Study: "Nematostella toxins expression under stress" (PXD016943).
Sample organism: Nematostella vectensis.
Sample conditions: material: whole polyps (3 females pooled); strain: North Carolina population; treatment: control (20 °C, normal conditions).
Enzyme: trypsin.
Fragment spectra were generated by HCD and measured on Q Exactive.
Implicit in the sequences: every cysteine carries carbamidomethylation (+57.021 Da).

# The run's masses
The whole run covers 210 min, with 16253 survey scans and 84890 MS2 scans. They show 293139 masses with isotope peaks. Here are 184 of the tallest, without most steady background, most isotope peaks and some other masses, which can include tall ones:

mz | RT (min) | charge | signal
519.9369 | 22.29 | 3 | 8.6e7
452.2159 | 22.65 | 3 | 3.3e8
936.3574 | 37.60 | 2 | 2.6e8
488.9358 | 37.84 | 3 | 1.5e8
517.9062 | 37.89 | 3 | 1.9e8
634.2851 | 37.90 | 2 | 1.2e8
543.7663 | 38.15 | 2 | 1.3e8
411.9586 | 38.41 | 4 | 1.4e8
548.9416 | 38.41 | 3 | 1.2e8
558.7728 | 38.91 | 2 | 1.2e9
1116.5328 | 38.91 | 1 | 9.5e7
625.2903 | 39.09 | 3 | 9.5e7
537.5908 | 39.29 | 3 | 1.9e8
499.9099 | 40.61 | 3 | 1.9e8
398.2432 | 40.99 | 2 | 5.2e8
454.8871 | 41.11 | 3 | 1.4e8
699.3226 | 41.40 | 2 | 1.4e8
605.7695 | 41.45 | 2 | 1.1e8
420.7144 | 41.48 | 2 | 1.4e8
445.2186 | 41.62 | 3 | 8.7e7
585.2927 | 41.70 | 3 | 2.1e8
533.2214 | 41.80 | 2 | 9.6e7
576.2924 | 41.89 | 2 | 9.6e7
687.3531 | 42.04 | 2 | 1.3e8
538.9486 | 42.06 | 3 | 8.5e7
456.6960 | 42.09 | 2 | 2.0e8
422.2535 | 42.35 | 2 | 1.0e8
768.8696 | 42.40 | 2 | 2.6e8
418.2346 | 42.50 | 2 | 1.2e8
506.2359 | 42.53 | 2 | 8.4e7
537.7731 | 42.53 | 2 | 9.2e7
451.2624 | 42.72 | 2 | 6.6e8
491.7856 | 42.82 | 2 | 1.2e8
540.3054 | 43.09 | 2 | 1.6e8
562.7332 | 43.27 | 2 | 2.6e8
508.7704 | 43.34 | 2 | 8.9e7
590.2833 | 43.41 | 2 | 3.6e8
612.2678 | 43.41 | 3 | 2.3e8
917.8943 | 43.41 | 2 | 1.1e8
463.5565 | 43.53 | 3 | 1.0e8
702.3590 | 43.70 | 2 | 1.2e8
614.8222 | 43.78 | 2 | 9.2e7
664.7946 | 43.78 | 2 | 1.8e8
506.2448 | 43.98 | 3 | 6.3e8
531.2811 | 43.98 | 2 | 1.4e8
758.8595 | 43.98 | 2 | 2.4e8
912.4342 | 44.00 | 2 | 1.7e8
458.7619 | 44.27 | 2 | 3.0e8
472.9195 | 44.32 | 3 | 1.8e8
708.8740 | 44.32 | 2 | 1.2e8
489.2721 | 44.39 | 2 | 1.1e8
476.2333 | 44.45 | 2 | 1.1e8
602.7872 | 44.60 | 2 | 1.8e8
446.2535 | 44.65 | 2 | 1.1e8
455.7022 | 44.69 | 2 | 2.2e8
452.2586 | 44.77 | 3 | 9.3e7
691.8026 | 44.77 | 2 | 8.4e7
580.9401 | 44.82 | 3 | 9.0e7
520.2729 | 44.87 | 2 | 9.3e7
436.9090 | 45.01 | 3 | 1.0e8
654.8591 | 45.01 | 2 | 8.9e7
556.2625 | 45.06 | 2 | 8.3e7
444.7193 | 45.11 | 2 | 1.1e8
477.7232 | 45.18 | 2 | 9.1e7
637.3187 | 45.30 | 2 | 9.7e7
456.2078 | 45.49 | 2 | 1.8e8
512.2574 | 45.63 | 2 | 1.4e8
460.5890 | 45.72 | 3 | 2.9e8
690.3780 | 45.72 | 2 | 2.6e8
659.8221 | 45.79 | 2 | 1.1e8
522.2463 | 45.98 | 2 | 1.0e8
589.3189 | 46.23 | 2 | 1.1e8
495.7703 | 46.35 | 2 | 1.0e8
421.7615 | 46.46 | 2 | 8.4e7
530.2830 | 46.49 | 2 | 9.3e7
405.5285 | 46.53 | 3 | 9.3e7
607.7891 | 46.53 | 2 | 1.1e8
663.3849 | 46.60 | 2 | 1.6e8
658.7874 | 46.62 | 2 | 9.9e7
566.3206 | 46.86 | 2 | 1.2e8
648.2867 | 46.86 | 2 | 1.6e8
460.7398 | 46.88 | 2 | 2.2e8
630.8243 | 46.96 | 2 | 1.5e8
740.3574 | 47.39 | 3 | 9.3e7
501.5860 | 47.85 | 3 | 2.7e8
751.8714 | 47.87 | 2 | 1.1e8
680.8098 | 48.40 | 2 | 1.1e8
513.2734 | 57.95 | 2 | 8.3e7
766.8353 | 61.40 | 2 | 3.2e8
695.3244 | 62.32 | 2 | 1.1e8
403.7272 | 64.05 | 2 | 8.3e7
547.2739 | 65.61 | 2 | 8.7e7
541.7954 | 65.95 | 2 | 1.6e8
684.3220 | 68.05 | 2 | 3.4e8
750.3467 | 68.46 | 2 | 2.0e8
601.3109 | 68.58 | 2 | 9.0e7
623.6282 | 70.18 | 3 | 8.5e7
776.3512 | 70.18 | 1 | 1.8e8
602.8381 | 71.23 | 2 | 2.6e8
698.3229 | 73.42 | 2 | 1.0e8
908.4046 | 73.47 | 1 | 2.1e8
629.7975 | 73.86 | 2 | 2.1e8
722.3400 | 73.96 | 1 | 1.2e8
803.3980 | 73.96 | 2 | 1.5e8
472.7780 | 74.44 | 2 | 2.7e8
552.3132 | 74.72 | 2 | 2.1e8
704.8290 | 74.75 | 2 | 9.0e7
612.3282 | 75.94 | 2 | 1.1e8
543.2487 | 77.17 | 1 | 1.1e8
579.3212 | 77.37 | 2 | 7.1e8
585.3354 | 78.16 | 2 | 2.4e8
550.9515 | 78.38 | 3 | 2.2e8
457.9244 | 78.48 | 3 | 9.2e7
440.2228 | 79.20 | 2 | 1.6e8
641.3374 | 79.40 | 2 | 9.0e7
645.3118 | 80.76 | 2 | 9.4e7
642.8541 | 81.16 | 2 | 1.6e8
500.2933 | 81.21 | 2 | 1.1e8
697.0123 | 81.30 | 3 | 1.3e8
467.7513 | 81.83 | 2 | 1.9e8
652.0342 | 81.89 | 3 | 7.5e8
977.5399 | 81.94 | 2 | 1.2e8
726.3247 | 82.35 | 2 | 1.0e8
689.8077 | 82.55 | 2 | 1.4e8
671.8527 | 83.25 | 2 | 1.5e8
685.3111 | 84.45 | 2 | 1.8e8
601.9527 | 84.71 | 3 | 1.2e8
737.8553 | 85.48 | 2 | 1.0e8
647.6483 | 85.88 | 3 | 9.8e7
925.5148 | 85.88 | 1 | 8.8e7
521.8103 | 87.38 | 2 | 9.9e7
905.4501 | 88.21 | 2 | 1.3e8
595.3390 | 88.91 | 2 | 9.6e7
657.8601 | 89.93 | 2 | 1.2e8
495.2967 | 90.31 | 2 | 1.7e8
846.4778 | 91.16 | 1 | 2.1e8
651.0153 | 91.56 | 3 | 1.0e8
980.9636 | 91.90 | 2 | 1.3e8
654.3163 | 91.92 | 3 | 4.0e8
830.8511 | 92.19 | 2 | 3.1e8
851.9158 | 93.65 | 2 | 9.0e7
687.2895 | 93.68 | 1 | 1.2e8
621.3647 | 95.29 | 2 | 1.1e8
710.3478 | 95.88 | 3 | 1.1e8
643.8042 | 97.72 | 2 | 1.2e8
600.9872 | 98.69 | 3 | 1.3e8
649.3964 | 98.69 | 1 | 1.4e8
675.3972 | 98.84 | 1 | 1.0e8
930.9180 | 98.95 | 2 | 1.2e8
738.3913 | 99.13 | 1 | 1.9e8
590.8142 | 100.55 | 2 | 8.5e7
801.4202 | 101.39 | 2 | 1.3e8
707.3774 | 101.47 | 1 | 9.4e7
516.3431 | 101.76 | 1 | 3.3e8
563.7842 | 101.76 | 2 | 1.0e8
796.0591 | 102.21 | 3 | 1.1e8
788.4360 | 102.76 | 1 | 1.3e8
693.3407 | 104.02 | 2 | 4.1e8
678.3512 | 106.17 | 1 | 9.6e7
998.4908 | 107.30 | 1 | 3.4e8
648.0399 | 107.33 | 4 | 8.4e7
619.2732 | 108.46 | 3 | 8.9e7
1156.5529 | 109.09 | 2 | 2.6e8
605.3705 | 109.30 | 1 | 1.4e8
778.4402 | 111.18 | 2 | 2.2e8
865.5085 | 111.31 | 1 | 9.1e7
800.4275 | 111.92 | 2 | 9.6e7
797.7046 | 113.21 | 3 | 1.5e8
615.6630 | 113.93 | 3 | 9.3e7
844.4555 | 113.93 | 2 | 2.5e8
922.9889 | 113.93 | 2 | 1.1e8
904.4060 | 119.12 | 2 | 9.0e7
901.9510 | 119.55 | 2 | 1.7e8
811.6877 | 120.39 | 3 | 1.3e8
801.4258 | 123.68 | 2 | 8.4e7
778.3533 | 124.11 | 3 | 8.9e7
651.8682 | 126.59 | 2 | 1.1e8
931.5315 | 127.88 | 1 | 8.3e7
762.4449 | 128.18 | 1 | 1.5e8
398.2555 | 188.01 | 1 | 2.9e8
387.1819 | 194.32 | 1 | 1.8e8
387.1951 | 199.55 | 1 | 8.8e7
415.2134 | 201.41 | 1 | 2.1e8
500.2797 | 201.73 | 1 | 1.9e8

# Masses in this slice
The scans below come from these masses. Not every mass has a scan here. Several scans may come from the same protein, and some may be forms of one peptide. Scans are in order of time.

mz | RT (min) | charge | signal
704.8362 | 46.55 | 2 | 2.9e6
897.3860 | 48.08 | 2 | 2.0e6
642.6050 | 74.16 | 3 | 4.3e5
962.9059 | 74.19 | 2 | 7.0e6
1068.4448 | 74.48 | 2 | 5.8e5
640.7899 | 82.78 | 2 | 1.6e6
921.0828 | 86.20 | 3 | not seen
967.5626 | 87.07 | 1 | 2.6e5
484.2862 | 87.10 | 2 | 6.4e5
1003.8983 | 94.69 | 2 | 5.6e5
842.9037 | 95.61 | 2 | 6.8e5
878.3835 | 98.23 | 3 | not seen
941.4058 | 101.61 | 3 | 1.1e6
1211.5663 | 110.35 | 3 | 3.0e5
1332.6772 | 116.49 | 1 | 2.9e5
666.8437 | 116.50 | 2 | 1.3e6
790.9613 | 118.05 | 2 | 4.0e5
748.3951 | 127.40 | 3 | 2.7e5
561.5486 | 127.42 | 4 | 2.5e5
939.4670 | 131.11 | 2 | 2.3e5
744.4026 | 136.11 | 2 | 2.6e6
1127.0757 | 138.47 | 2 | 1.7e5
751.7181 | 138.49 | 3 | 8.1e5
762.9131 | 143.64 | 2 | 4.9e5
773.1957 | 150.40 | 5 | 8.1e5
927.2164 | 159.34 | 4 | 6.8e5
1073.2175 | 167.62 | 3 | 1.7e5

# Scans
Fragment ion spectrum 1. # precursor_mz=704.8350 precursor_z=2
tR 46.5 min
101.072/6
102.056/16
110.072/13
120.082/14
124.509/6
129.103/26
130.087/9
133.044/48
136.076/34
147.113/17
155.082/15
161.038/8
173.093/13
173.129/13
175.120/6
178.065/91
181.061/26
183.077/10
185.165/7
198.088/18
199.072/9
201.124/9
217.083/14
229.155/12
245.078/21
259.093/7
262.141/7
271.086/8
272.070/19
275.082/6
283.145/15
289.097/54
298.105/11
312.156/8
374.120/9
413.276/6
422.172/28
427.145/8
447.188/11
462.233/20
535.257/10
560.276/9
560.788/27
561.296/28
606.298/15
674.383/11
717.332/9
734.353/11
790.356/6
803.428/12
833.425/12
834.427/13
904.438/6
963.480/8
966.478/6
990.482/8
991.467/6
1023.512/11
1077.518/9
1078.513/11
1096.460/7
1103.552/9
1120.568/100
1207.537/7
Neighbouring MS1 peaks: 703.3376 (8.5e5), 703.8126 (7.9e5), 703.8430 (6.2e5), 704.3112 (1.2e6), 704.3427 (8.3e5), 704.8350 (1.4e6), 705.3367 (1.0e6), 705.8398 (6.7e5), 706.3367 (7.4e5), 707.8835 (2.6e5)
Peptide: CQPGYEIVSNGGK 99%
From: MRH domain-containing protein (NEMVEDRAFT_v1g244980, A7SFU0)
Fragment ions:
- y1, 147.113
- y5, 462.233
- y6, 561.296
- y7, 674.383
- y8, 803.428
- y10, 1023.512
- y11, 1120.568
- y11(2+), 560.788
- b2, 289.097
- y1-H2O, 129.103
- y1-NH3, 130.087
- b2-H2O, 271.086
- b2-NH3, 272.070
- a1, 133.044
- PG internal, 155.082
- PGYE internal, 447.188
- PGYEI internal, 560.276
- imm Q, 101.072
- imm E, 102.056
- imm Y, 136.076

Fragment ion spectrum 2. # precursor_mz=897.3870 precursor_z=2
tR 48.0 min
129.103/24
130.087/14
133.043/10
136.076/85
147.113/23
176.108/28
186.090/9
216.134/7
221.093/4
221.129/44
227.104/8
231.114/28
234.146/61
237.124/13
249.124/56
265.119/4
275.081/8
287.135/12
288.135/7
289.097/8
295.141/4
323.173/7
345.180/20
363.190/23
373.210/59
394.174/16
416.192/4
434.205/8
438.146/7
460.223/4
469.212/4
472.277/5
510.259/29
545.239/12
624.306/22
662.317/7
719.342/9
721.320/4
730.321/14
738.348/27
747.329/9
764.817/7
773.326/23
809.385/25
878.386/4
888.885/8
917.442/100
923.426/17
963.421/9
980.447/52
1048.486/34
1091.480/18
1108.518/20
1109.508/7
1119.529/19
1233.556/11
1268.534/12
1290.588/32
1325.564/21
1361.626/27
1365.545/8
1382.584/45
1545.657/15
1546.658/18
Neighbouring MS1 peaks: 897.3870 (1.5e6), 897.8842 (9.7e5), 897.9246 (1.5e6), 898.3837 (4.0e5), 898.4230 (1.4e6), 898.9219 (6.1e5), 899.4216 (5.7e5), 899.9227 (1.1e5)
Peptide: FTYGGCQGNANNFESK 99%
From: BPTI/Kunitz inhibitor domain-containing protein (NEMVEDRAFT_v1g113638, A7SCV3)
Fragment ions:
- y1, 147.113
- y2, 234.146
- y3, 363.190
- y4, 510.259
- y5, 624.306
- y6, 738.348
- y7, 809.385
- y8, 923.426
- y9, 980.447
- y10, 1108.518
- y11, 1268.534
- y12, 1325.564
- y13, 1382.584
- y14, 1545.657
- y14(2+), 773.326
- b2, 249.124
- b4, 469.212
- y1-H2O, 129.103
- y1-NH3, 130.087
- y2-H2O, 216.134
- y3-H2O, 345.180
- y6-NH3, 721.320
- y9-NH3, 963.421
- y10-NH3, 1091.480
- y13-NH3, 1365.545
- y14-NH3(2+), 764.817
- b2-H2O, 231.114
- b3-H2O, 394.174
- a2, 221.129
- prec-NH3(2+), 888.885
- QG internal, 186.090
- YG internal, 221.093
- TY-CO internal, 237.124
- TY internal, 265.119
- GGC internal, 275.081
- CQ internal, 289.097
- YGGC internal, 438.146
- imm C(cam), 133.043
- imm Y, 136.076
- y14 M+1, 1546.658

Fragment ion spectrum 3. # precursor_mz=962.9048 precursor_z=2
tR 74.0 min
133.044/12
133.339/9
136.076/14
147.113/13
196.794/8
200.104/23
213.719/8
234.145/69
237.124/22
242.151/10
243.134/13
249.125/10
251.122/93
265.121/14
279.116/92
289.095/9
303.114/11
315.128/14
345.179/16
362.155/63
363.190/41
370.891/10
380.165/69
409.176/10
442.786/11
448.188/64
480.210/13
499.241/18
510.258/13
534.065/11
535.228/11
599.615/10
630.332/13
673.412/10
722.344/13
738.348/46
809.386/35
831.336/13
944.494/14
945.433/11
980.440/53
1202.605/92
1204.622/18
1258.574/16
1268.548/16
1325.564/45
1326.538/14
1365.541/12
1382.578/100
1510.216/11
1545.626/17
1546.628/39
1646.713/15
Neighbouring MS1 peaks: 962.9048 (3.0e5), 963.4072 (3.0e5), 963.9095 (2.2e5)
Relative to scan 2, the neutral mass is about 131.04 Da heavier. Recurring here: scan 2's y4, y6, y7, y9, y11, y12, y13 and y14. Moved by the same mass: that scan's b2 to 380.165 (b3 here).
Peptide: MFTYGGCQGNANNFESK 99%
From: BPTI/Kunitz inhibitor domain-containing protein (NEMVEDRAFT_v1g113638, A7SCV3)
Fragment ions:
- y1, 147.113
- y2, 234.145
- y3, 363.190
- y4, 510.258
- y6, 738.348
- y7, 809.386
- y9, 980.440
- y11, 1268.548
- y12, 1325.564
- y13, 1382.578
- y14, 1545.626
- y15, 1646.713
- b2, 279.116
- b3, 380.165
- y3-H2O, 345.179
- y13-NH3, 1365.541
- b3-H2O, 362.155
- a2, 251.122
- TY-CO internal, 237.124
- FT internal, 249.125
- TY internal, 265.121
- CQ internal, 289.095
- imm C(cam), 133.044
- imm Y, 136.076

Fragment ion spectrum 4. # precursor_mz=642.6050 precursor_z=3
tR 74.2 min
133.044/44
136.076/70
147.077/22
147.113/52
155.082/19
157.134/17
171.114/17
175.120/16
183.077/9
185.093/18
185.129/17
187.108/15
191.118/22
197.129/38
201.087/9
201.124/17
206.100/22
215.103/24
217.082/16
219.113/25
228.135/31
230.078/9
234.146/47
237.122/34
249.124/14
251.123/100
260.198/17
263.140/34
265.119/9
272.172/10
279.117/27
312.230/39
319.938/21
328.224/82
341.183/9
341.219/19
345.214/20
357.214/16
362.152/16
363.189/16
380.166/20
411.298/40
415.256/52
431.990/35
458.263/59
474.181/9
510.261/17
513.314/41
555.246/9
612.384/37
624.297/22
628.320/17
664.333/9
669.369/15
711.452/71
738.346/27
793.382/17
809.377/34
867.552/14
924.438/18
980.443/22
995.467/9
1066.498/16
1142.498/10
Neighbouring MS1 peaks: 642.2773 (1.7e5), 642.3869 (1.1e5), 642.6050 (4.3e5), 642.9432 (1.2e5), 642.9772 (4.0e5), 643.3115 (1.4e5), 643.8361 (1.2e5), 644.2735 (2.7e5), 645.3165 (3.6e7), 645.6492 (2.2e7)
Peptide: MFTYGGCQ[Deamidated]GNANNFESK 45%; alternatively MFTYGGCQGNANNFESK picked at isotope +1 40%; alternatively MFTYGGCQGN[Deamidated]ANNFESK 5%
A deamidated peptide is hard to tell from a heavier isotope of the unmodified one.
From: BPTI/Kunitz inhibitor domain-containing protein (NEMVEDRAFT_v1g113638, A7SCV3)
Fragment ions (best match):
- y1, 147.113
- y2, 234.146
- y3, 363.189
- y4, 510.261
- y5, 624.297
- y6, 738.346
- y7, 809.377
- y9, 980.443
- y10(2+), 555.246
- b2, 279.117
- b3, 380.166
- b3-H2O, 362.152
- a2, 251.123
- imm C(cam), 133.044
- imm Y, 136.076

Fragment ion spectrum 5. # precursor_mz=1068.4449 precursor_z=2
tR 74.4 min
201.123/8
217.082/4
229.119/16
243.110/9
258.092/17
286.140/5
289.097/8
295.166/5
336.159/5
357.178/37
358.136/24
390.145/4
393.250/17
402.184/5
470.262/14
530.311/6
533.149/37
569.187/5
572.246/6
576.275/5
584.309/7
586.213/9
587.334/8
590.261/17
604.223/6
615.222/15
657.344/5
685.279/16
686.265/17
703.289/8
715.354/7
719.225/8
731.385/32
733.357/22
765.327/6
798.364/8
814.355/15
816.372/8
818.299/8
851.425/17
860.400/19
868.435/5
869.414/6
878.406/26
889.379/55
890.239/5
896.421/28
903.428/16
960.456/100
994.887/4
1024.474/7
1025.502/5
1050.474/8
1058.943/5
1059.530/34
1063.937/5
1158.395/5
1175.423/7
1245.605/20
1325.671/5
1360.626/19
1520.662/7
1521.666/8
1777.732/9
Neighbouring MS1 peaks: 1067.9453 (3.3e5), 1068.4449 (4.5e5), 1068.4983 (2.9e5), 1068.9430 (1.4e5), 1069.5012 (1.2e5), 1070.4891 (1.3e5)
Peptide: AGNDPCCDWVGGDGSGHFVK picked at isotope +1 99%
From: 6-phosphogluconate dehydrogenase, decarboxylating (NEMVEDRAFT_v1g230495, A7SLT6)
Fragment ions:
- y3, 393.250
- y4, 530.311
- y5, 587.334
- y7, 731.385
- y9, 903.428
- y10, 960.456
- y11, 1059.530
- y12, 1245.605
- y13, 1360.626
- y14, 1520.662
- y16, 1777.732
- y16(2+), 889.379
- b3, 243.110
- b4, 358.136
- b6, 615.222
- b10, 1175.423
- b19(2+), 994.887
- y6-NH3, 657.344
- b10-NH3, 1158.395
- prec-H2O(2+), 1058.943
- PC internal, 258.092
- DPCC internal, 533.149
- PCCDW internal, 719.225
- PCCDWV internal, 818.299
- y14 M+1, 1521.666

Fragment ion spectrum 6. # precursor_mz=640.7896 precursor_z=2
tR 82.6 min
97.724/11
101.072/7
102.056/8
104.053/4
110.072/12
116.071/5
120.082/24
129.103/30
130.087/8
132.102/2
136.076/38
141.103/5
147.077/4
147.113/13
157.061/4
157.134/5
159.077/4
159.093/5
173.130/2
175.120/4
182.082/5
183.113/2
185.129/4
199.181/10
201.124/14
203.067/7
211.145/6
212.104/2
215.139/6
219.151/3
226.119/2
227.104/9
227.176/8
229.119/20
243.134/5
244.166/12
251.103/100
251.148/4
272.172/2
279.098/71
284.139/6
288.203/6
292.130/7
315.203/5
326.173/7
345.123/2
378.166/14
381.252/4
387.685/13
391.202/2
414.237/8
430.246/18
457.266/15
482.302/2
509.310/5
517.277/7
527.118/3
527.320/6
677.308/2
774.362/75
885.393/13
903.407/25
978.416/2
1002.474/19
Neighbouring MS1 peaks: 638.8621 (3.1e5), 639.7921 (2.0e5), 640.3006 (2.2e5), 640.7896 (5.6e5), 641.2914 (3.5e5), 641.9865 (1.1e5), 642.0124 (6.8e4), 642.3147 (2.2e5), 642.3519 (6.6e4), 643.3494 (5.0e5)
Peptide: DYVEPCSPWK 99%
From: MRH domain-containing protein (NEMVEDRAFT_v1g244980, A7SFU0)
Fragment ions:
- y1, 147.113
- y3, 430.246
- y4, 517.277
- y5, 677.308
- y6, 774.362
- y6(2+), 387.685
- y7, 903.407
- y8, 1002.474
- b2, 279.098
- b3, 378.166
- y1-H2O, 129.103
- y1-NH3, 130.087
- y7-H2O, 885.393
- a2, 251.103
- VE-CO internal, 201.124
- EP internal, 227.104
- VE internal, 229.119
- PW internal, 284.139
- VEP internal, 326.173
- PCS internal, 345.123
- imm E, 102.056
- imm Y, 136.076
- imm W, 159.093

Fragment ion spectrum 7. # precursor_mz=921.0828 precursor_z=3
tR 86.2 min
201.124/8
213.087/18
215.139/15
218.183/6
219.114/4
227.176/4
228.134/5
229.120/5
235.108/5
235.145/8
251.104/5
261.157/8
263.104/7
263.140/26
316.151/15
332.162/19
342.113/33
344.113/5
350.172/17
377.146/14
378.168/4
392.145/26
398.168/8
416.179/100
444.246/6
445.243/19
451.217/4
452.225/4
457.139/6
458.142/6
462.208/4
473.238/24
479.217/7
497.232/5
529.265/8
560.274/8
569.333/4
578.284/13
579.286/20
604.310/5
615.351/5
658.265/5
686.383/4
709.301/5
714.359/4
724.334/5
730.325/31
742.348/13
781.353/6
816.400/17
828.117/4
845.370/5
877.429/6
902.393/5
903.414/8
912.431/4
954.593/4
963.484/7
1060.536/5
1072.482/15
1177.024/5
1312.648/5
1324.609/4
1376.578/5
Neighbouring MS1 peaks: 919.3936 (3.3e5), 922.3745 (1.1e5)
Peptide: KCDYLTYQPDVGQTSCLPCPDNK picked at isotope +2 80%; alternatively anything else 20%
From: MRH domain-containing protein (NEMVEDRAFT_v1g244980, A7SFU0), if the peptide is right
Fragment ions:
- y2, 261.157
- y4, 473.238
- y6, 730.325
- y12, 1376.578
- b6, 781.353
- b8, 1072.482

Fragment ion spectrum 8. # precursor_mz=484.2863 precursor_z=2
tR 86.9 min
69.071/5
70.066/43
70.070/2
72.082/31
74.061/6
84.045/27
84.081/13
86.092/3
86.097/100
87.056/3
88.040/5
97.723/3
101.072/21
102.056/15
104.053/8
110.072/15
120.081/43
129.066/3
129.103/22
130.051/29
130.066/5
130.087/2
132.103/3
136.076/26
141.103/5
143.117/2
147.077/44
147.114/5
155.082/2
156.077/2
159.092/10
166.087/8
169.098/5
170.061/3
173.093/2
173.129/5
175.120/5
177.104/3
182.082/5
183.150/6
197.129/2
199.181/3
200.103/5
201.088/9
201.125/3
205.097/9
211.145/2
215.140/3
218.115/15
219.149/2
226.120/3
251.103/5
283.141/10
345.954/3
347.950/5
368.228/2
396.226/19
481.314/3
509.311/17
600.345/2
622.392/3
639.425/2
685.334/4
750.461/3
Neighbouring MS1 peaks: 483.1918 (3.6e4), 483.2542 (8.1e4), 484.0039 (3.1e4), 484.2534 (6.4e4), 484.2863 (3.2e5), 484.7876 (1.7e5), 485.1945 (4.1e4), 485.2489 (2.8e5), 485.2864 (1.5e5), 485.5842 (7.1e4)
Peptide: LPANLIQAQ 99%
From: 6-phosphogluconate dehydrogenase, decarboxylating (NEMVEDRAFT_v1g230495, A7SLT6)
Fragment ions:
- y1, 147.077
- y2, 218.115
- b2, 211.145
- b4, 396.226
- b5, 509.311
- b6, 622.392
- b7, 750.461
- y1-H2O, 129.066
- y1-NH3, 130.051
- y2-H2O, 200.103
- y2-NH3, 201.088
- a2, 183.150
- a4, 368.228
- a5, 481.314
- PA-CO internal, 141.103
- PA internal, 169.098
- PAN internal, 283.141
- imm P, 70.066
- imm Q-NH3, 84.045
- imm L/I, 86.097
- imm N, 87.056
- imm Q, 101.072

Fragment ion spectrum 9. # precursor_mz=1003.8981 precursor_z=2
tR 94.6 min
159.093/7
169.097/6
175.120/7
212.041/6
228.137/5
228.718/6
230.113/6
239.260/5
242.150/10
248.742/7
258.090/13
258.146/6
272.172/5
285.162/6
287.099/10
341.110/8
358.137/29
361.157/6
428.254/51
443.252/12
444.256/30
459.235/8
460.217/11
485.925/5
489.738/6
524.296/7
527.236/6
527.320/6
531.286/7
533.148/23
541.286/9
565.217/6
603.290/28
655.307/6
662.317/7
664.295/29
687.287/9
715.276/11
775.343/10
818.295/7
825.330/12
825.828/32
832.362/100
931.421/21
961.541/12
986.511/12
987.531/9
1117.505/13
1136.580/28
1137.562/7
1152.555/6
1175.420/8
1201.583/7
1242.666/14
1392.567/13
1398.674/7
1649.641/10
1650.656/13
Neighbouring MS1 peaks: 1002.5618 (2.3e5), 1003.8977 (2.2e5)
Peptide: AGNDPCCDWVGGDGSGHFV 90%
From: 6-phosphogluconate dehydrogenase, decarboxylating (NEMVEDRAFT_v1g230495, A7SLT6)
Fragment ions:
- y4, 459.235
- y6, 603.290
- y8, 775.343
- y9, 832.362
- y10, 931.421
- y11, 1117.505
- y13, 1392.567
- y15, 1649.641
- y15(2+), 825.330
- b4, 358.137
- b10, 1175.420
- b4-NH3, 341.110
- GND internal, 287.099
- DPCC internal, 533.148
- PCCDWV internal, 818.295
- imm W, 159.093
- y15 M+1, 1650.656

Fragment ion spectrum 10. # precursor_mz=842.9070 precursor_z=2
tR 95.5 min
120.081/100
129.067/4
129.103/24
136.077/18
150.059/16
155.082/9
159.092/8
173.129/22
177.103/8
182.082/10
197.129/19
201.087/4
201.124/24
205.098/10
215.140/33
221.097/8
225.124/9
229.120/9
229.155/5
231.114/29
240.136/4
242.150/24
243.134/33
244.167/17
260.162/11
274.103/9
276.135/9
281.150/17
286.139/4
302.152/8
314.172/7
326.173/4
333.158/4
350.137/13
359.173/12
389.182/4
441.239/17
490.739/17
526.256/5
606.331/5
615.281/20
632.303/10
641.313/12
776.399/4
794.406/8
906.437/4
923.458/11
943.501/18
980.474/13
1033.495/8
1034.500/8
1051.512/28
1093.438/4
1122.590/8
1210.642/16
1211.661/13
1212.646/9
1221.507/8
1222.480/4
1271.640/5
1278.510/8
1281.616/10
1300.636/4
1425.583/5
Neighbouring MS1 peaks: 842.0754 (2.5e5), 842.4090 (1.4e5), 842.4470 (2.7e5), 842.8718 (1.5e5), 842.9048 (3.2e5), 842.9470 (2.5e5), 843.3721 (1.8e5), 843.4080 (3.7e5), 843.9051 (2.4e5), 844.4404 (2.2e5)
Peptide: no confident match

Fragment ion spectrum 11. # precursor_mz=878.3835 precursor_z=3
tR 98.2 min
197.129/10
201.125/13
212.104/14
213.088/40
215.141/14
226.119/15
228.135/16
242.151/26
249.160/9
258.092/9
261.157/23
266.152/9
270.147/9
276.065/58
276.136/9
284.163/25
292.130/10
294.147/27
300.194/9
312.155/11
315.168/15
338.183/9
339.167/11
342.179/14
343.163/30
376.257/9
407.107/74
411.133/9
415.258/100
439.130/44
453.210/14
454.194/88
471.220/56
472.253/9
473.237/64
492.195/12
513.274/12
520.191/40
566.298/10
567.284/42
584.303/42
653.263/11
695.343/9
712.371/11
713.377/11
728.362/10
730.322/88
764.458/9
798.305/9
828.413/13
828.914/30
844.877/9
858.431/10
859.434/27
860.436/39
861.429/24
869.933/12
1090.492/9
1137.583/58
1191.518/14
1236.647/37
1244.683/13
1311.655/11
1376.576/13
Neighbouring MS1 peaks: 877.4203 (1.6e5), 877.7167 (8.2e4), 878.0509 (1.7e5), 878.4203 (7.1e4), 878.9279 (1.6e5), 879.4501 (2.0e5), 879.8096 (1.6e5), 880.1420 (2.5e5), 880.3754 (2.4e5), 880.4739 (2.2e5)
Peptide: CDYLTYQPDVGQTSCLPCPDNK picked at isotope +2 85%; alternatively anything else 15%
From: MRH domain-containing protein (NEMVEDRAFT_v1g244980, A7SFU0)
Fragment ions:
- y2, 261.157
- y4, 473.237
- y6, 730.322
- y10, 1191.518
- b2, 276.065
- b3, 439.130
- b5, 653.263
- a3, 411.133
- PDV internal, 312.155

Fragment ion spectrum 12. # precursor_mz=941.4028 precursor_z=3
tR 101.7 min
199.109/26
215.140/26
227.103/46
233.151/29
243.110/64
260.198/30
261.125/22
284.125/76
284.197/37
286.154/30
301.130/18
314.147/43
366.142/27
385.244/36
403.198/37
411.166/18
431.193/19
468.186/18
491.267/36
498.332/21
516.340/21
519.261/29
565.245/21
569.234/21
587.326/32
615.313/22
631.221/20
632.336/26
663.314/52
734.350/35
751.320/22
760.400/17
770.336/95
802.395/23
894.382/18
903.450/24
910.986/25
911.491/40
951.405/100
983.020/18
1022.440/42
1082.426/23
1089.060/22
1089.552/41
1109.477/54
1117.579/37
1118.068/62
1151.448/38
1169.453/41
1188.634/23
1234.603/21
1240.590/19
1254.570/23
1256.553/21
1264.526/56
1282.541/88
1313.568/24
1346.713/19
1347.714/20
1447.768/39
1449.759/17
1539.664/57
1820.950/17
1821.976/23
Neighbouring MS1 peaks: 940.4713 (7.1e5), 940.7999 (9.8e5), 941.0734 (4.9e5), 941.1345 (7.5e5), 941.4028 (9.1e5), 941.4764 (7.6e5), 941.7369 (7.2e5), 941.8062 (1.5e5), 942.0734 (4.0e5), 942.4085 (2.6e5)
Peptide: HYYTWSEDSLPEGFSAGCAGDCAIK picked at isotope +1 99%
From: MRH domain-containing protein (NEMVEDRAFT_v1g244980, A7SFU0)
Fragment ions:
- y2, 260.198
- y4, 491.267
- y6, 663.314
- y7, 734.350
- y8, 894.382
- y9, 951.405
- y10, 1022.440
- y11, 1109.477
- y12, 1256.553
- y13, 1313.568
- y15, 1539.664
- y15(2+), 770.336
- b2, 301.130
- b4, 565.245
- b5, 751.320
- b8, 1082.426
- b9, 1169.453
- b10, 1282.541
- b9-H2O, 1151.448
- b10-H2O, 1264.526
- PE-CO internal, 199.109
- PE internal, 227.103
- PEG internal, 284.125
- PEGF internal, 431.193

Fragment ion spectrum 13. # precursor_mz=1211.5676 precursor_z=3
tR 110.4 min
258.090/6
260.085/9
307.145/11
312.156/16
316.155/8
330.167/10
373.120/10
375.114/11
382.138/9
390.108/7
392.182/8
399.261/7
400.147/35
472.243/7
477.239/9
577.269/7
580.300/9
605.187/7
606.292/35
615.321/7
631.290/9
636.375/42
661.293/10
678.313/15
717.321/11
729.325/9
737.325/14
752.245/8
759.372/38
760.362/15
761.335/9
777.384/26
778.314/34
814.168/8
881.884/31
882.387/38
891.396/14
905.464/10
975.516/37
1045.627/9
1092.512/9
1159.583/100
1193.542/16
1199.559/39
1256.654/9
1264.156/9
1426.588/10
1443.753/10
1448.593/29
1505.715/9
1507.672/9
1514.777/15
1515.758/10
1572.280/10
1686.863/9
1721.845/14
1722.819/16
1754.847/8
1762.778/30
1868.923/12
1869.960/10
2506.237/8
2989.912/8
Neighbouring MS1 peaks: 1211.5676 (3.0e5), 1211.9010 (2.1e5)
Peptide: NDCTLSDNSLLPKPVDVPCDCAPGTGLQGLECK picked at isotope +2 60%; alternatively anything else 40%
From: MRH domain-containing protein (NEMVEDRAFT_v1g244980, A7SFU0), if the peptide is right
Fragment ions:
- y2, 307.145
- y5, 606.292
- y11, 1159.583
- y11(2+), 580.300
- y16, 1762.778
- y16(2+), 881.884
- y22(2+), 1199.559
- b3, 390.108
- b17, 1868.923
- y6-NH3, 717.321
- y28-NH3(2+), 1505.715
- PVD internal, 312.156
- PCD internal, 373.120
- PKPVDV internal, 636.375
- y16(2+) M+1, 882.387

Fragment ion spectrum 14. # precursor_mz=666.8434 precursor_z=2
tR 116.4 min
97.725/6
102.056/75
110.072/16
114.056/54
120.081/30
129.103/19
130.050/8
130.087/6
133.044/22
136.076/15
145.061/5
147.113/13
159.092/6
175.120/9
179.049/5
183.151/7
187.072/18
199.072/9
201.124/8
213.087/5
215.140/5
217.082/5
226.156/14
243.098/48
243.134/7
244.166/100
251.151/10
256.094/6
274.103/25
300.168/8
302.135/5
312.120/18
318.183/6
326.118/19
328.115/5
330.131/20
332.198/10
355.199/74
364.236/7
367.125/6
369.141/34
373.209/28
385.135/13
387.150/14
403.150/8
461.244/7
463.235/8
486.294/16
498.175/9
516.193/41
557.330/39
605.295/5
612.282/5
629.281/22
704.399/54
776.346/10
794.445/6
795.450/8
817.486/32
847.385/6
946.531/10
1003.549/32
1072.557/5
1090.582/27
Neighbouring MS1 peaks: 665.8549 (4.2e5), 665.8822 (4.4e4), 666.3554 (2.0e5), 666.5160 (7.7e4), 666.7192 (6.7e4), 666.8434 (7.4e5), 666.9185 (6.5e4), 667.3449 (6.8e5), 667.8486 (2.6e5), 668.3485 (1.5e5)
Peptide: [Acetyl]-AESGELFAIEPK 99%
From: UBP-type domain-containing protein (NEMVEDRAFT_v1g239997, A7RQL5)
Fragment ions:
- y1, 147.113
- y2, 244.166
- y3, 373.209
- y4, 486.294
- y5, 557.330
- y6, 704.399
- y7, 817.486
- y8, 946.531
- y9, 1003.549
- y10, 1090.582
- b1, 114.056
- b2, 243.098
- b3, 330.131
- b4, 387.150
- b5, 516.193
- b6, 629.281
- b7, 776.346
- b8, 847.385
- y1-H2O, 129.103
- y1-NH3, 130.087
- y2-H2O, 226.156
- y3-H2O, 355.199
- b3-H2O, 312.120
- b4-H2O, 369.141
- a3, 302.135
- SG internal, 145.061
- GE internal, 187.072
- ES-H2O internal, 199.072
- EL-CO internal, 215.140
- ES internal, 217.082
- EL internal, 243.134
- ESG-H2O internal, 256.094
- ESG internal, 274.103
- LFA internal, 332.198
- ESGE internal, 403.150
- ELFA internal, 461.244
- imm E, 102.056
- imm F, 120.081

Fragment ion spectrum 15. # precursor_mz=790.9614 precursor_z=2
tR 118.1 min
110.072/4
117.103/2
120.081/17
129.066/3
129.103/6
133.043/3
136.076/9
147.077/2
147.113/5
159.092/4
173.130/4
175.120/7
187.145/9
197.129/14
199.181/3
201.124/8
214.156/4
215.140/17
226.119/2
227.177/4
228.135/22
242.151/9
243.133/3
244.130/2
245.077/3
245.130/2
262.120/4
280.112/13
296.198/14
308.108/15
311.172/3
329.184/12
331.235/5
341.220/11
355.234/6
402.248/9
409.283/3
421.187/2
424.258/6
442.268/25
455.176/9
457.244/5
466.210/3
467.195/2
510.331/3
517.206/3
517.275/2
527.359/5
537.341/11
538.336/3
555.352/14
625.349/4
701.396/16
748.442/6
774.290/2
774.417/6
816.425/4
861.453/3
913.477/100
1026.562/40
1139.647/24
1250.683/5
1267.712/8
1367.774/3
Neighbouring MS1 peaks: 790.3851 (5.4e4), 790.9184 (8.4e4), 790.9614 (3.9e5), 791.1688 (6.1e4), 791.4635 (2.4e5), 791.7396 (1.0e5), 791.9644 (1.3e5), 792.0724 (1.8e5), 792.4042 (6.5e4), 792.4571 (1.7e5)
Peptide: ITVQILPDALDNIR 99%
From: Ribosome-recycling factor, mitochondrial (NEMVEDRAFT_v1g103700, A7S3V4)
Fragment ions:
- y1, 175.120
- y3, 402.248
- y4, 517.275
- y6, 701.396
- y7, 816.425
- y8, 913.477
- y8(2+), 457.244
- y9, 1026.562
- y10, 1139.647
- y11, 1267.712
- b2, 215.140
- b4, 442.268
- b5, 555.352
- y11-NH3, 1250.683
- y11-H2O(2+), 625.349
- b2-H2O, 197.129
- b3-H2O, 296.198
- b4-H2O, 424.258
- b5-H2O, 537.341
- a2, 187.145
- a5, 527.359
- TV-CO internal, 173.130
- IL-CO internal, 199.181
- TV internal, 201.124
- QI-CO internal, 214.156
- IL internal, 227.177
- VQ internal, 228.135
- QI internal, 242.151
- TVQ-H2O internal, 311.172
- TVQ internal, 329.184
- VQI internal, 341.220
- QIL internal, 355.234

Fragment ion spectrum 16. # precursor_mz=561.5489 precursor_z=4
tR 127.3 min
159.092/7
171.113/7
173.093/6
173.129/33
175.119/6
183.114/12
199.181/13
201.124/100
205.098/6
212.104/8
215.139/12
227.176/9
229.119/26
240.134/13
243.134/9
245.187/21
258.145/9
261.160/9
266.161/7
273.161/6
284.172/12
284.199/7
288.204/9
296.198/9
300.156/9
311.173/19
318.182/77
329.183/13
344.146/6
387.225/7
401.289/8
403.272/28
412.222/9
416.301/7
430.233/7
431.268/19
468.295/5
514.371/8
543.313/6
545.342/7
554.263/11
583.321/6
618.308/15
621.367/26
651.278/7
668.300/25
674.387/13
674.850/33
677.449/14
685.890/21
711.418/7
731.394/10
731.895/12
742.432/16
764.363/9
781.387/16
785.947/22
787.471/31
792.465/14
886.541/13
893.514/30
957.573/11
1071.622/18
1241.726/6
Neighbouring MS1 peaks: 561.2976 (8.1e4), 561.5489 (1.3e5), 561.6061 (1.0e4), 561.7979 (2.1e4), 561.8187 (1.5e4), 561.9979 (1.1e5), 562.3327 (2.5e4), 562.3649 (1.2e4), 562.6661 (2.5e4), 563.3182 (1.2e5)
Peptide: NPNLDNLLLDDFFKDAIHK picked at isotope +1 99%
From: 6-phosphogluconate dehydrogenase, decarboxylating (NEMVEDRAFT_v1g230495, A7SLT6)
Fragment ions:
- y2, 284.172
- y4, 468.295
- y5, 583.321
- y6, 711.418
- y10(2+), 618.308
- y11(2+), 674.850
- y12(2+), 731.394
- b2, 212.104
- b5, 554.263
- b6, 668.300
- b7, 781.387
- y2-H2O, 266.161
- b6-NH3, 651.278
- b7-NH3, 764.363
- y12(2+) M+1, 731.895

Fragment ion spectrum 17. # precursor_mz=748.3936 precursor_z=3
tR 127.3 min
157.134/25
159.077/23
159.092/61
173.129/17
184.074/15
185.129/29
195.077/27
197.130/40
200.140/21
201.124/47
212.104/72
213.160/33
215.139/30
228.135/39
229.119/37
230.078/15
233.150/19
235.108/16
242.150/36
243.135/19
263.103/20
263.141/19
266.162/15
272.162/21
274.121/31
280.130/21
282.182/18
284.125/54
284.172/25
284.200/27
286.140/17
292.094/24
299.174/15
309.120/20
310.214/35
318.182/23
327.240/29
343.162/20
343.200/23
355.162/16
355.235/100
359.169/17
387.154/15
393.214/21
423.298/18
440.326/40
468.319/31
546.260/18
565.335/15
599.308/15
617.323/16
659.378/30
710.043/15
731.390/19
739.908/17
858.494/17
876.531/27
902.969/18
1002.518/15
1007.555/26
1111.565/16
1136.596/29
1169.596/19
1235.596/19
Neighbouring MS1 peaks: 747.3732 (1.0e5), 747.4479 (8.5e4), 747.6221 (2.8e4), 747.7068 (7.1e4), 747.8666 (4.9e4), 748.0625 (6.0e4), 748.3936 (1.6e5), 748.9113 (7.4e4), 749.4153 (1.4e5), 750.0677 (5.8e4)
Peptide: NPNLDNLLLDDFFKDAIHK picked at isotope +1 35%; alternatively NPNLDN[Deamidated]LLLDDFFKDAIHK 5%; alternatively anything else 60%
A deamidated peptide is hard to tell from a heavier isotope of the unmodified one.
From: 6-phosphogluconate dehydrogenase, decarboxylating (NEMVEDRAFT_v1g230495, A7SLT6), if the peptide is right
Fragment ions (best match):
- y2, 284.172
- y7, 858.494
- y10, 1235.596
- y12(2+), 731.390
- y18(3+), 710.043
- b2, 212.104
- b9, 1007.555
- y2-H2O, 266.162
- b2-NH3, 195.077
- b3-NH3, 309.120

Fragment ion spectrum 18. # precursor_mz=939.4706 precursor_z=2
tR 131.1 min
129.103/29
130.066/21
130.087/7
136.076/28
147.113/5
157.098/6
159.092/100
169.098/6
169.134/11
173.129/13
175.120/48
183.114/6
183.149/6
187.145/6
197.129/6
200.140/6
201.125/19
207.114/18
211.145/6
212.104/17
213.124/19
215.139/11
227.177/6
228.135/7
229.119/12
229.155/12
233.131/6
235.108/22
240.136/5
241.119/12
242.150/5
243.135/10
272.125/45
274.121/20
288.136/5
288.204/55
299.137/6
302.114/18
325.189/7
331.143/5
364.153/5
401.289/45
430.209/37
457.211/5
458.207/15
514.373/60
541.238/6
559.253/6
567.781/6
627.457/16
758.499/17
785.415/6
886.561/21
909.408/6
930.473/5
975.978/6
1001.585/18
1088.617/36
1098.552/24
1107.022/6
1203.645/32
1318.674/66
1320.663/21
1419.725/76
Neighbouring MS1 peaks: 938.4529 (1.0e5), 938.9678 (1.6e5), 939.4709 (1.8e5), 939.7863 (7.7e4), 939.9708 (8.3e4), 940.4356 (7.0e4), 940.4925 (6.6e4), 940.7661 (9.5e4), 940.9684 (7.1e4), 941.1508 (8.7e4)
Peptide: VGDWTDDSDQMILILR picked at isotope +1 99%
From: UBP-type domain-containing protein (NEMVEDRAFT_v1g239997, A7RQL5)
Fragment ions:
- y1, 175.120
- y2, 288.204
- y3, 401.289
- y4, 514.373
- y5, 627.457
- y6, 758.499
- y7, 886.561
- y8, 1001.585
- y9, 1088.617
- y10, 1203.645
- y11, 1318.674
- y12, 1419.725
- b2, 157.098
- b3, 272.125
- b4, 458.207
- b5, 559.253
- b5-H2O, 541.238
- a2, 129.103
- a4, 430.209
- IL internal, 227.177
- DW-CO internal, 274.121
- WT internal, 288.136
- DW internal, 302.114
- imm W, 159.092

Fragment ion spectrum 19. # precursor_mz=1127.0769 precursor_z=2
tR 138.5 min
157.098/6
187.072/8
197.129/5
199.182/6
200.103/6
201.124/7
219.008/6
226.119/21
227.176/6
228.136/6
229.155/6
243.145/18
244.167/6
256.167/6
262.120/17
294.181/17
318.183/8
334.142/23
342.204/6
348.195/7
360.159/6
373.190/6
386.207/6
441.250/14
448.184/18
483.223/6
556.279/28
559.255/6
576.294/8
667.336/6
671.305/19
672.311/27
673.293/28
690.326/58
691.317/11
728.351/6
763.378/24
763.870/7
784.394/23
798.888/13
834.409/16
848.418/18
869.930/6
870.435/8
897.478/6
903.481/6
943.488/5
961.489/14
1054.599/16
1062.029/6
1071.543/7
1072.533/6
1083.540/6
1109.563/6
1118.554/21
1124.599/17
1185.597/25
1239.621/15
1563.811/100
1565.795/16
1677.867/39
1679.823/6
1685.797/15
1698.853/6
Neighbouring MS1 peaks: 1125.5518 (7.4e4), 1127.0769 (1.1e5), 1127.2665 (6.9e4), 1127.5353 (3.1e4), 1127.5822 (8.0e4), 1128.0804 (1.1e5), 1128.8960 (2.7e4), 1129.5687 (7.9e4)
Peptide: DAFNKNPNLDNLLLDDFFK 99%
From: 6-phosphogluconate dehydrogenase, decarboxylating (NEMVEDRAFT_v1g230495, A7SLT6)
Fragment ions:
- y2, 294.181
- y3, 441.250
- y4, 556.279
- y5, 671.305
- y6, 784.394
- y7, 897.478
- y9, 1124.599
- y10, 1239.621
- y13, 1563.811
- y14, 1677.867
- y15(2+), 903.481
- b2, 187.072
- b3, 334.142
- b4, 448.184
- b6, 690.326
- b5-NH3, 559.255
- b6-H2O, 672.311
- b6-NH3, 673.293
- b14-NH3, 1565.795
- b15-H2O, 1679.823
- prec-NH3(2+), 1118.554
- LL-CO internal, 199.182
- LL internal, 227.176
- NL internal, 228.136
- NK internal, 243.145
- FN internal, 262.120
- LLD internal, 342.204

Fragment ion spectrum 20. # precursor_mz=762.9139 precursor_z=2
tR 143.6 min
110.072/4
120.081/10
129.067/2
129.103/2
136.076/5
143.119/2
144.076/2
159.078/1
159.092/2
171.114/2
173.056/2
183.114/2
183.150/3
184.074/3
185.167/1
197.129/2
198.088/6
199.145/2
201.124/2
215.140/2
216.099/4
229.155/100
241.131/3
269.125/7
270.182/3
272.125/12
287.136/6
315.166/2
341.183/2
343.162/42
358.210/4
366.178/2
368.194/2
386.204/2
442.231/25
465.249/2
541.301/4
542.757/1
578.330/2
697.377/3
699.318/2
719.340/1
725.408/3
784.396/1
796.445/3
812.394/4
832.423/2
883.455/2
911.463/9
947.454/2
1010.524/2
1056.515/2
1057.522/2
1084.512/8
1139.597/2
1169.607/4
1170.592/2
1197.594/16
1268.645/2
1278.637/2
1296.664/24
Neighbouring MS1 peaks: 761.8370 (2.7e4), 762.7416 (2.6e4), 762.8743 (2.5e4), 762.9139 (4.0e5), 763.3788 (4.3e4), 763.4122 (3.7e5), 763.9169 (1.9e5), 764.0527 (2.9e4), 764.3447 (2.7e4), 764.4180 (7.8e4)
Peptide: AGSAVDAFIDHLVPL 99%
From: 6-phosphogluconate dehydrogenase, decarboxylating (NEMVEDRAFT_v1g230495, A7SLT6)
Fragment ions:
- y2, 229.155
- b2, 129.067
- b3, 216.099
- b4, 287.136
- b5, 386.204
- b8, 719.340
- b9, 832.423
- b10, 947.454
- b11, 1084.512
- b11(2+), 542.757
- b12, 1197.594
- b13, 1296.664
- b3-H2O, 198.088
- b4-H2O, 269.125
- b5-H2O, 368.194
- a5, 358.210
- a11, 1056.515
- a12, 1169.607
- AV-CO internal, 143.119
- SA internal, 159.078
- AV internal, 171.114
- VP internal, 197.129
- GSAV internal, 315.166
- IDH internal, 366.178
- DHLV internal, 465.249
- imm H, 110.072
- imm F, 120.081
- a11 M+1, 1057.522

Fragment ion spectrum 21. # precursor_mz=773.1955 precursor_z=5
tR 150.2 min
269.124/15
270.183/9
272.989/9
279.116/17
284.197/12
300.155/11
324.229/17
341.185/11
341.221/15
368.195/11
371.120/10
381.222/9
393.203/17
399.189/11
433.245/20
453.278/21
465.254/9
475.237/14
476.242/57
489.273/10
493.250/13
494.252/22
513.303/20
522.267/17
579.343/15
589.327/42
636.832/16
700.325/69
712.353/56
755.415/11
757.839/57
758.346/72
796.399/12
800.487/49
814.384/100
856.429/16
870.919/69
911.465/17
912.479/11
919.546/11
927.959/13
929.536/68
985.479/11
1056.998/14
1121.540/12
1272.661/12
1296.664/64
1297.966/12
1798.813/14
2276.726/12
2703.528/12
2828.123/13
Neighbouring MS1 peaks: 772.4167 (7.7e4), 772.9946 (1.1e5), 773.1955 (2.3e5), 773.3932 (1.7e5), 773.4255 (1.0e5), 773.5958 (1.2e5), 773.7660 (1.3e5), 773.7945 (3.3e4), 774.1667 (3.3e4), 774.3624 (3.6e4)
Peptide: AGSAVDAFIDHLVPLLESGDIIIDGGNSEYKDSMRR picked at isotope +1 60%; alternatively anything else 40%
From: 6-phosphogluconate dehydrogenase, decarboxylating (NEMVEDRAFT_v1g230495, A7SLT6), if the peptide is right
Fragment ions:
- y12(2+), 700.325
- y13(2+), 757.839
- y14(2+), 814.384
- y15(2+), 870.919
- y19(2+), 1056.998
- y20(2+), 1121.540
- b13, 1296.664
- b4-H2O, 269.124
- b5-H2O, 368.195
- PLL internal, 324.229
- y13(2+) M+1, 758.346

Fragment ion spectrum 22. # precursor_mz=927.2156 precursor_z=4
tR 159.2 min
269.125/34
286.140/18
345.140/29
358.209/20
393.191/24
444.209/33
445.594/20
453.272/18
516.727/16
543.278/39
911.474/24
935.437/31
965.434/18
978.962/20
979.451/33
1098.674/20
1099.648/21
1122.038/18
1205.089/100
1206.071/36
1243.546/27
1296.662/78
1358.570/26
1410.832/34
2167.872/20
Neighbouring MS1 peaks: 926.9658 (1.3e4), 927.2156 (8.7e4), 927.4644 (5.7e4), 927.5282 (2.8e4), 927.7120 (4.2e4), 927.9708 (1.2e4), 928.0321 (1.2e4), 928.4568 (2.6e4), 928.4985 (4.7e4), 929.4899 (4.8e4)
Peptide: AGSAVDAFIDHLVPLLESGDIIIDGGNSEYKDSMR picked at isotope +1 60%; alternatively anything else 40%
From: 6-phosphogluconate dehydrogenase, decarboxylating (NEMVEDRAFT_v1g230495, A7SLT6), if the peptide is right
Fragment ions:
- y3, 393.191
- y11, 1243.546
- y12, 1358.570
- y17(2+), 935.437
- y18(2+), 978.962
- y22(2+), 1205.089
- b13, 1296.662
- b4-H2O, 269.125
- AVD internal, 286.140
- PLLE internal, 453.272

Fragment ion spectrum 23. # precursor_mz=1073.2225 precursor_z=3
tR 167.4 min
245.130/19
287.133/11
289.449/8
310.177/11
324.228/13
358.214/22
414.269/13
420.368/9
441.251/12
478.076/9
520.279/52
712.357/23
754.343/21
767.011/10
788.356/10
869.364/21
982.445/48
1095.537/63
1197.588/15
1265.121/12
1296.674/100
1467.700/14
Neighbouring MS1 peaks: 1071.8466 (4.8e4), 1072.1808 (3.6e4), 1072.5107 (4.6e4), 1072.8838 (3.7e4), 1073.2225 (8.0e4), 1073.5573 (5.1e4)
Peptide: AGSAVDAFIDHLVPLLESGDIIIDGGNSEYK picked at isotope +2 90%
From: 6-phosphogluconate dehydrogenase, decarboxylating (NEMVEDRAFT_v1g230495, A7SLT6)
Fragment ions:
- y2, 310.177
- y7, 754.343
- y8, 869.364
- y9, 982.445
- y10, 1095.537
- y14, 1467.700
- b4, 287.133
- b12, 1197.588
- b13, 1296.674
- PLL internal, 324.228

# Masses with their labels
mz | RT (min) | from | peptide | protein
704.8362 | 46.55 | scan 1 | CQPGYEIVSNGGK | MRH domain-containing protein (A7SFU0)
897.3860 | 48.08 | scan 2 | FTYGGCQGNANNFESK | BPTI/Kunitz inhibitor domain-containing protein (A7SCV3)
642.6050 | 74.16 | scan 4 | MFTYGGCQ[Deamidated]GNANNFESK (uncertain) | BPTI/Kunitz inhibitor domain-containing protein (A7SCV3)
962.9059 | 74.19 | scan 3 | MFTYGGCQGNANNFESK | BPTI/Kunitz inhibitor domain-containing protein (A7SCV3)
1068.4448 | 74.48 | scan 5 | AGNDPCCDWVGGDGSGHFVK picked at isotope +1 | 6-phosphogluconate dehydrogenase, decarboxylating (A7SLT6)
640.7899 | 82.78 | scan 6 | DYVEPCSPWK | MRH domain-containing protein (A7SFU0)
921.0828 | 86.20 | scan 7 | KCDYLTYQPDVGQTSCLPCPDNK picked at isotope +2 (uncertain) | MRH domain-containing protein (A7SFU0), if the peptide is right
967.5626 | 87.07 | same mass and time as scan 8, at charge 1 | LPANLIQAQ | 6-phosphogluconate dehydrogenase, decarboxylating (A7SLT6)
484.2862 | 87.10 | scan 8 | LPANLIQAQ | 6-phosphogluconate dehydrogenase, decarboxylating (A7SLT6)
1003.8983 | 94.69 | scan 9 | AGNDPCCDWVGGDGSGHFV | 6-phosphogluconate dehydrogenase, decarboxylating (A7SLT6)
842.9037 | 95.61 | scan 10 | unassigned | -
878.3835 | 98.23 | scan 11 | CDYLTYQPDVGQTSCLPCPDNK picked at isotope +2 | MRH domain-containing protein (A7SFU0)
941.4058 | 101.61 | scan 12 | HYYTWSEDSLPEGFSAGCAGDCAIK picked at isotope +1 | MRH domain-containing protein (A7SFU0)
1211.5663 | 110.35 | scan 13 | NDCTLSDNSLLPKPVDVPCDCAPGTGLQGLECK picked at isotope +2 (uncertain) | MRH domain-containing protein (A7SFU0), if the peptide is right
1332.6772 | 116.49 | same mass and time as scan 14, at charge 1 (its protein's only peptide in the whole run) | [Acetyl]-AESGELFAIEPK | UBP-type domain-containing protein (A7RQL5) (rests on one peptide)
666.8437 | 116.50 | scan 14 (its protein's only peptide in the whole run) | [Acetyl]-AESGELFAIEPK | UBP-type domain-containing protein (A7RQL5) (rests on one peptide)
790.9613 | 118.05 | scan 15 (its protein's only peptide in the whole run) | ITVQILPDALDNIR | Ribosome-recycling factor, mitochondrial (A7S3V4) (rests on one peptide)
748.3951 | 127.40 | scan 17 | NPNLDNLLLDDFFKDAIHK picked at isotope +1 (only a guess) | 6-phosphogluconate dehydrogenase, decarboxylating (A7SLT6), if the peptide is right
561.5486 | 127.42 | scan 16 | NPNLDNLLLDDFFKDAIHK picked at isotope +1 | 6-phosphogluconate dehydrogenase, decarboxylating (A7SLT6)
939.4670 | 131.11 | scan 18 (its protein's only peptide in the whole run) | VGDWTDDSDQMILILR picked at isotope +1 | UBP-type domain-containing protein (A7RQL5) (rests on one peptide)
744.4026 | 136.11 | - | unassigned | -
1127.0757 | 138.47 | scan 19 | DAFNKNPNLDNLLLDDFFK | 6-phosphogluconate dehydrogenase, decarboxylating (A7SLT6)
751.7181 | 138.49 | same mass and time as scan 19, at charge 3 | DAFNKNPNLDNLLLDDFFK | 6-phosphogluconate dehydrogenase, decarboxylating (A7SLT6)
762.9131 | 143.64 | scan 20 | AGSAVDAFIDHLVPL | 6-phosphogluconate dehydrogenase, decarboxylating (A7SLT6)
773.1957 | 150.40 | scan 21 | AGSAVDAFIDHLVPLLESGDIIIDGGNSEYKDSMRR picked at isotope +1 (uncertain) | 6-phosphogluconate dehydrogenase, decarboxylating (A7SLT6), if the peptide is right
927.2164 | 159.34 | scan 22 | AGSAVDAFIDHLVPLLESGDIIIDGGNSEYKDSMR picked at isotope +1 (uncertain) | 6-phosphogluconate dehydrogenase, decarboxylating (A7SLT6), if the peptide is right
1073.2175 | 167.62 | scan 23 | AGSAVDAFIDHLVPLLESGDIIIDGGNSEYK picked at isotope +2 | 6-phosphogluconate dehydrogenase, decarboxylating (A7SLT6)

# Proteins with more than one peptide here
- Scans 1, 6, 11 and 12: 4 peptides of MRH domain-containing protein (NEMVEDRAFT_v1g244980, A7SFU0). These scans cover residues 128-137, 284-305, 379-391 and 423-447 of its 975 residues. Scans 7 and 13 may belong here too.
- Scans 2, 3 and 4: 2 peptides of BPTI/Kunitz inhibitor domain-containing protein (NEMVEDRAFT_v1g113638, A7SCV3). These scans cover residues 42-58 of its 70 residues.
- Scans 5, 8, 9, 16, 19, 20 and 23: 7 peptides of 6-phosphogluconate dehydrogenase, decarboxylating (NEMVEDRAFT_v1g230495, A7SLT6). These scans cover residues 79-109, 166-185, 379-402 and 439-447 of its 484 residues. Scans 17, 21 and 22 may belong here too.
- Scans 14 and 18: 2 peptides of UBP-type domain-containing protein (NEMVEDRAFT_v1g239997, A7RQL5). These scans cover residues 2-13 and 242-257 of its 265 residues.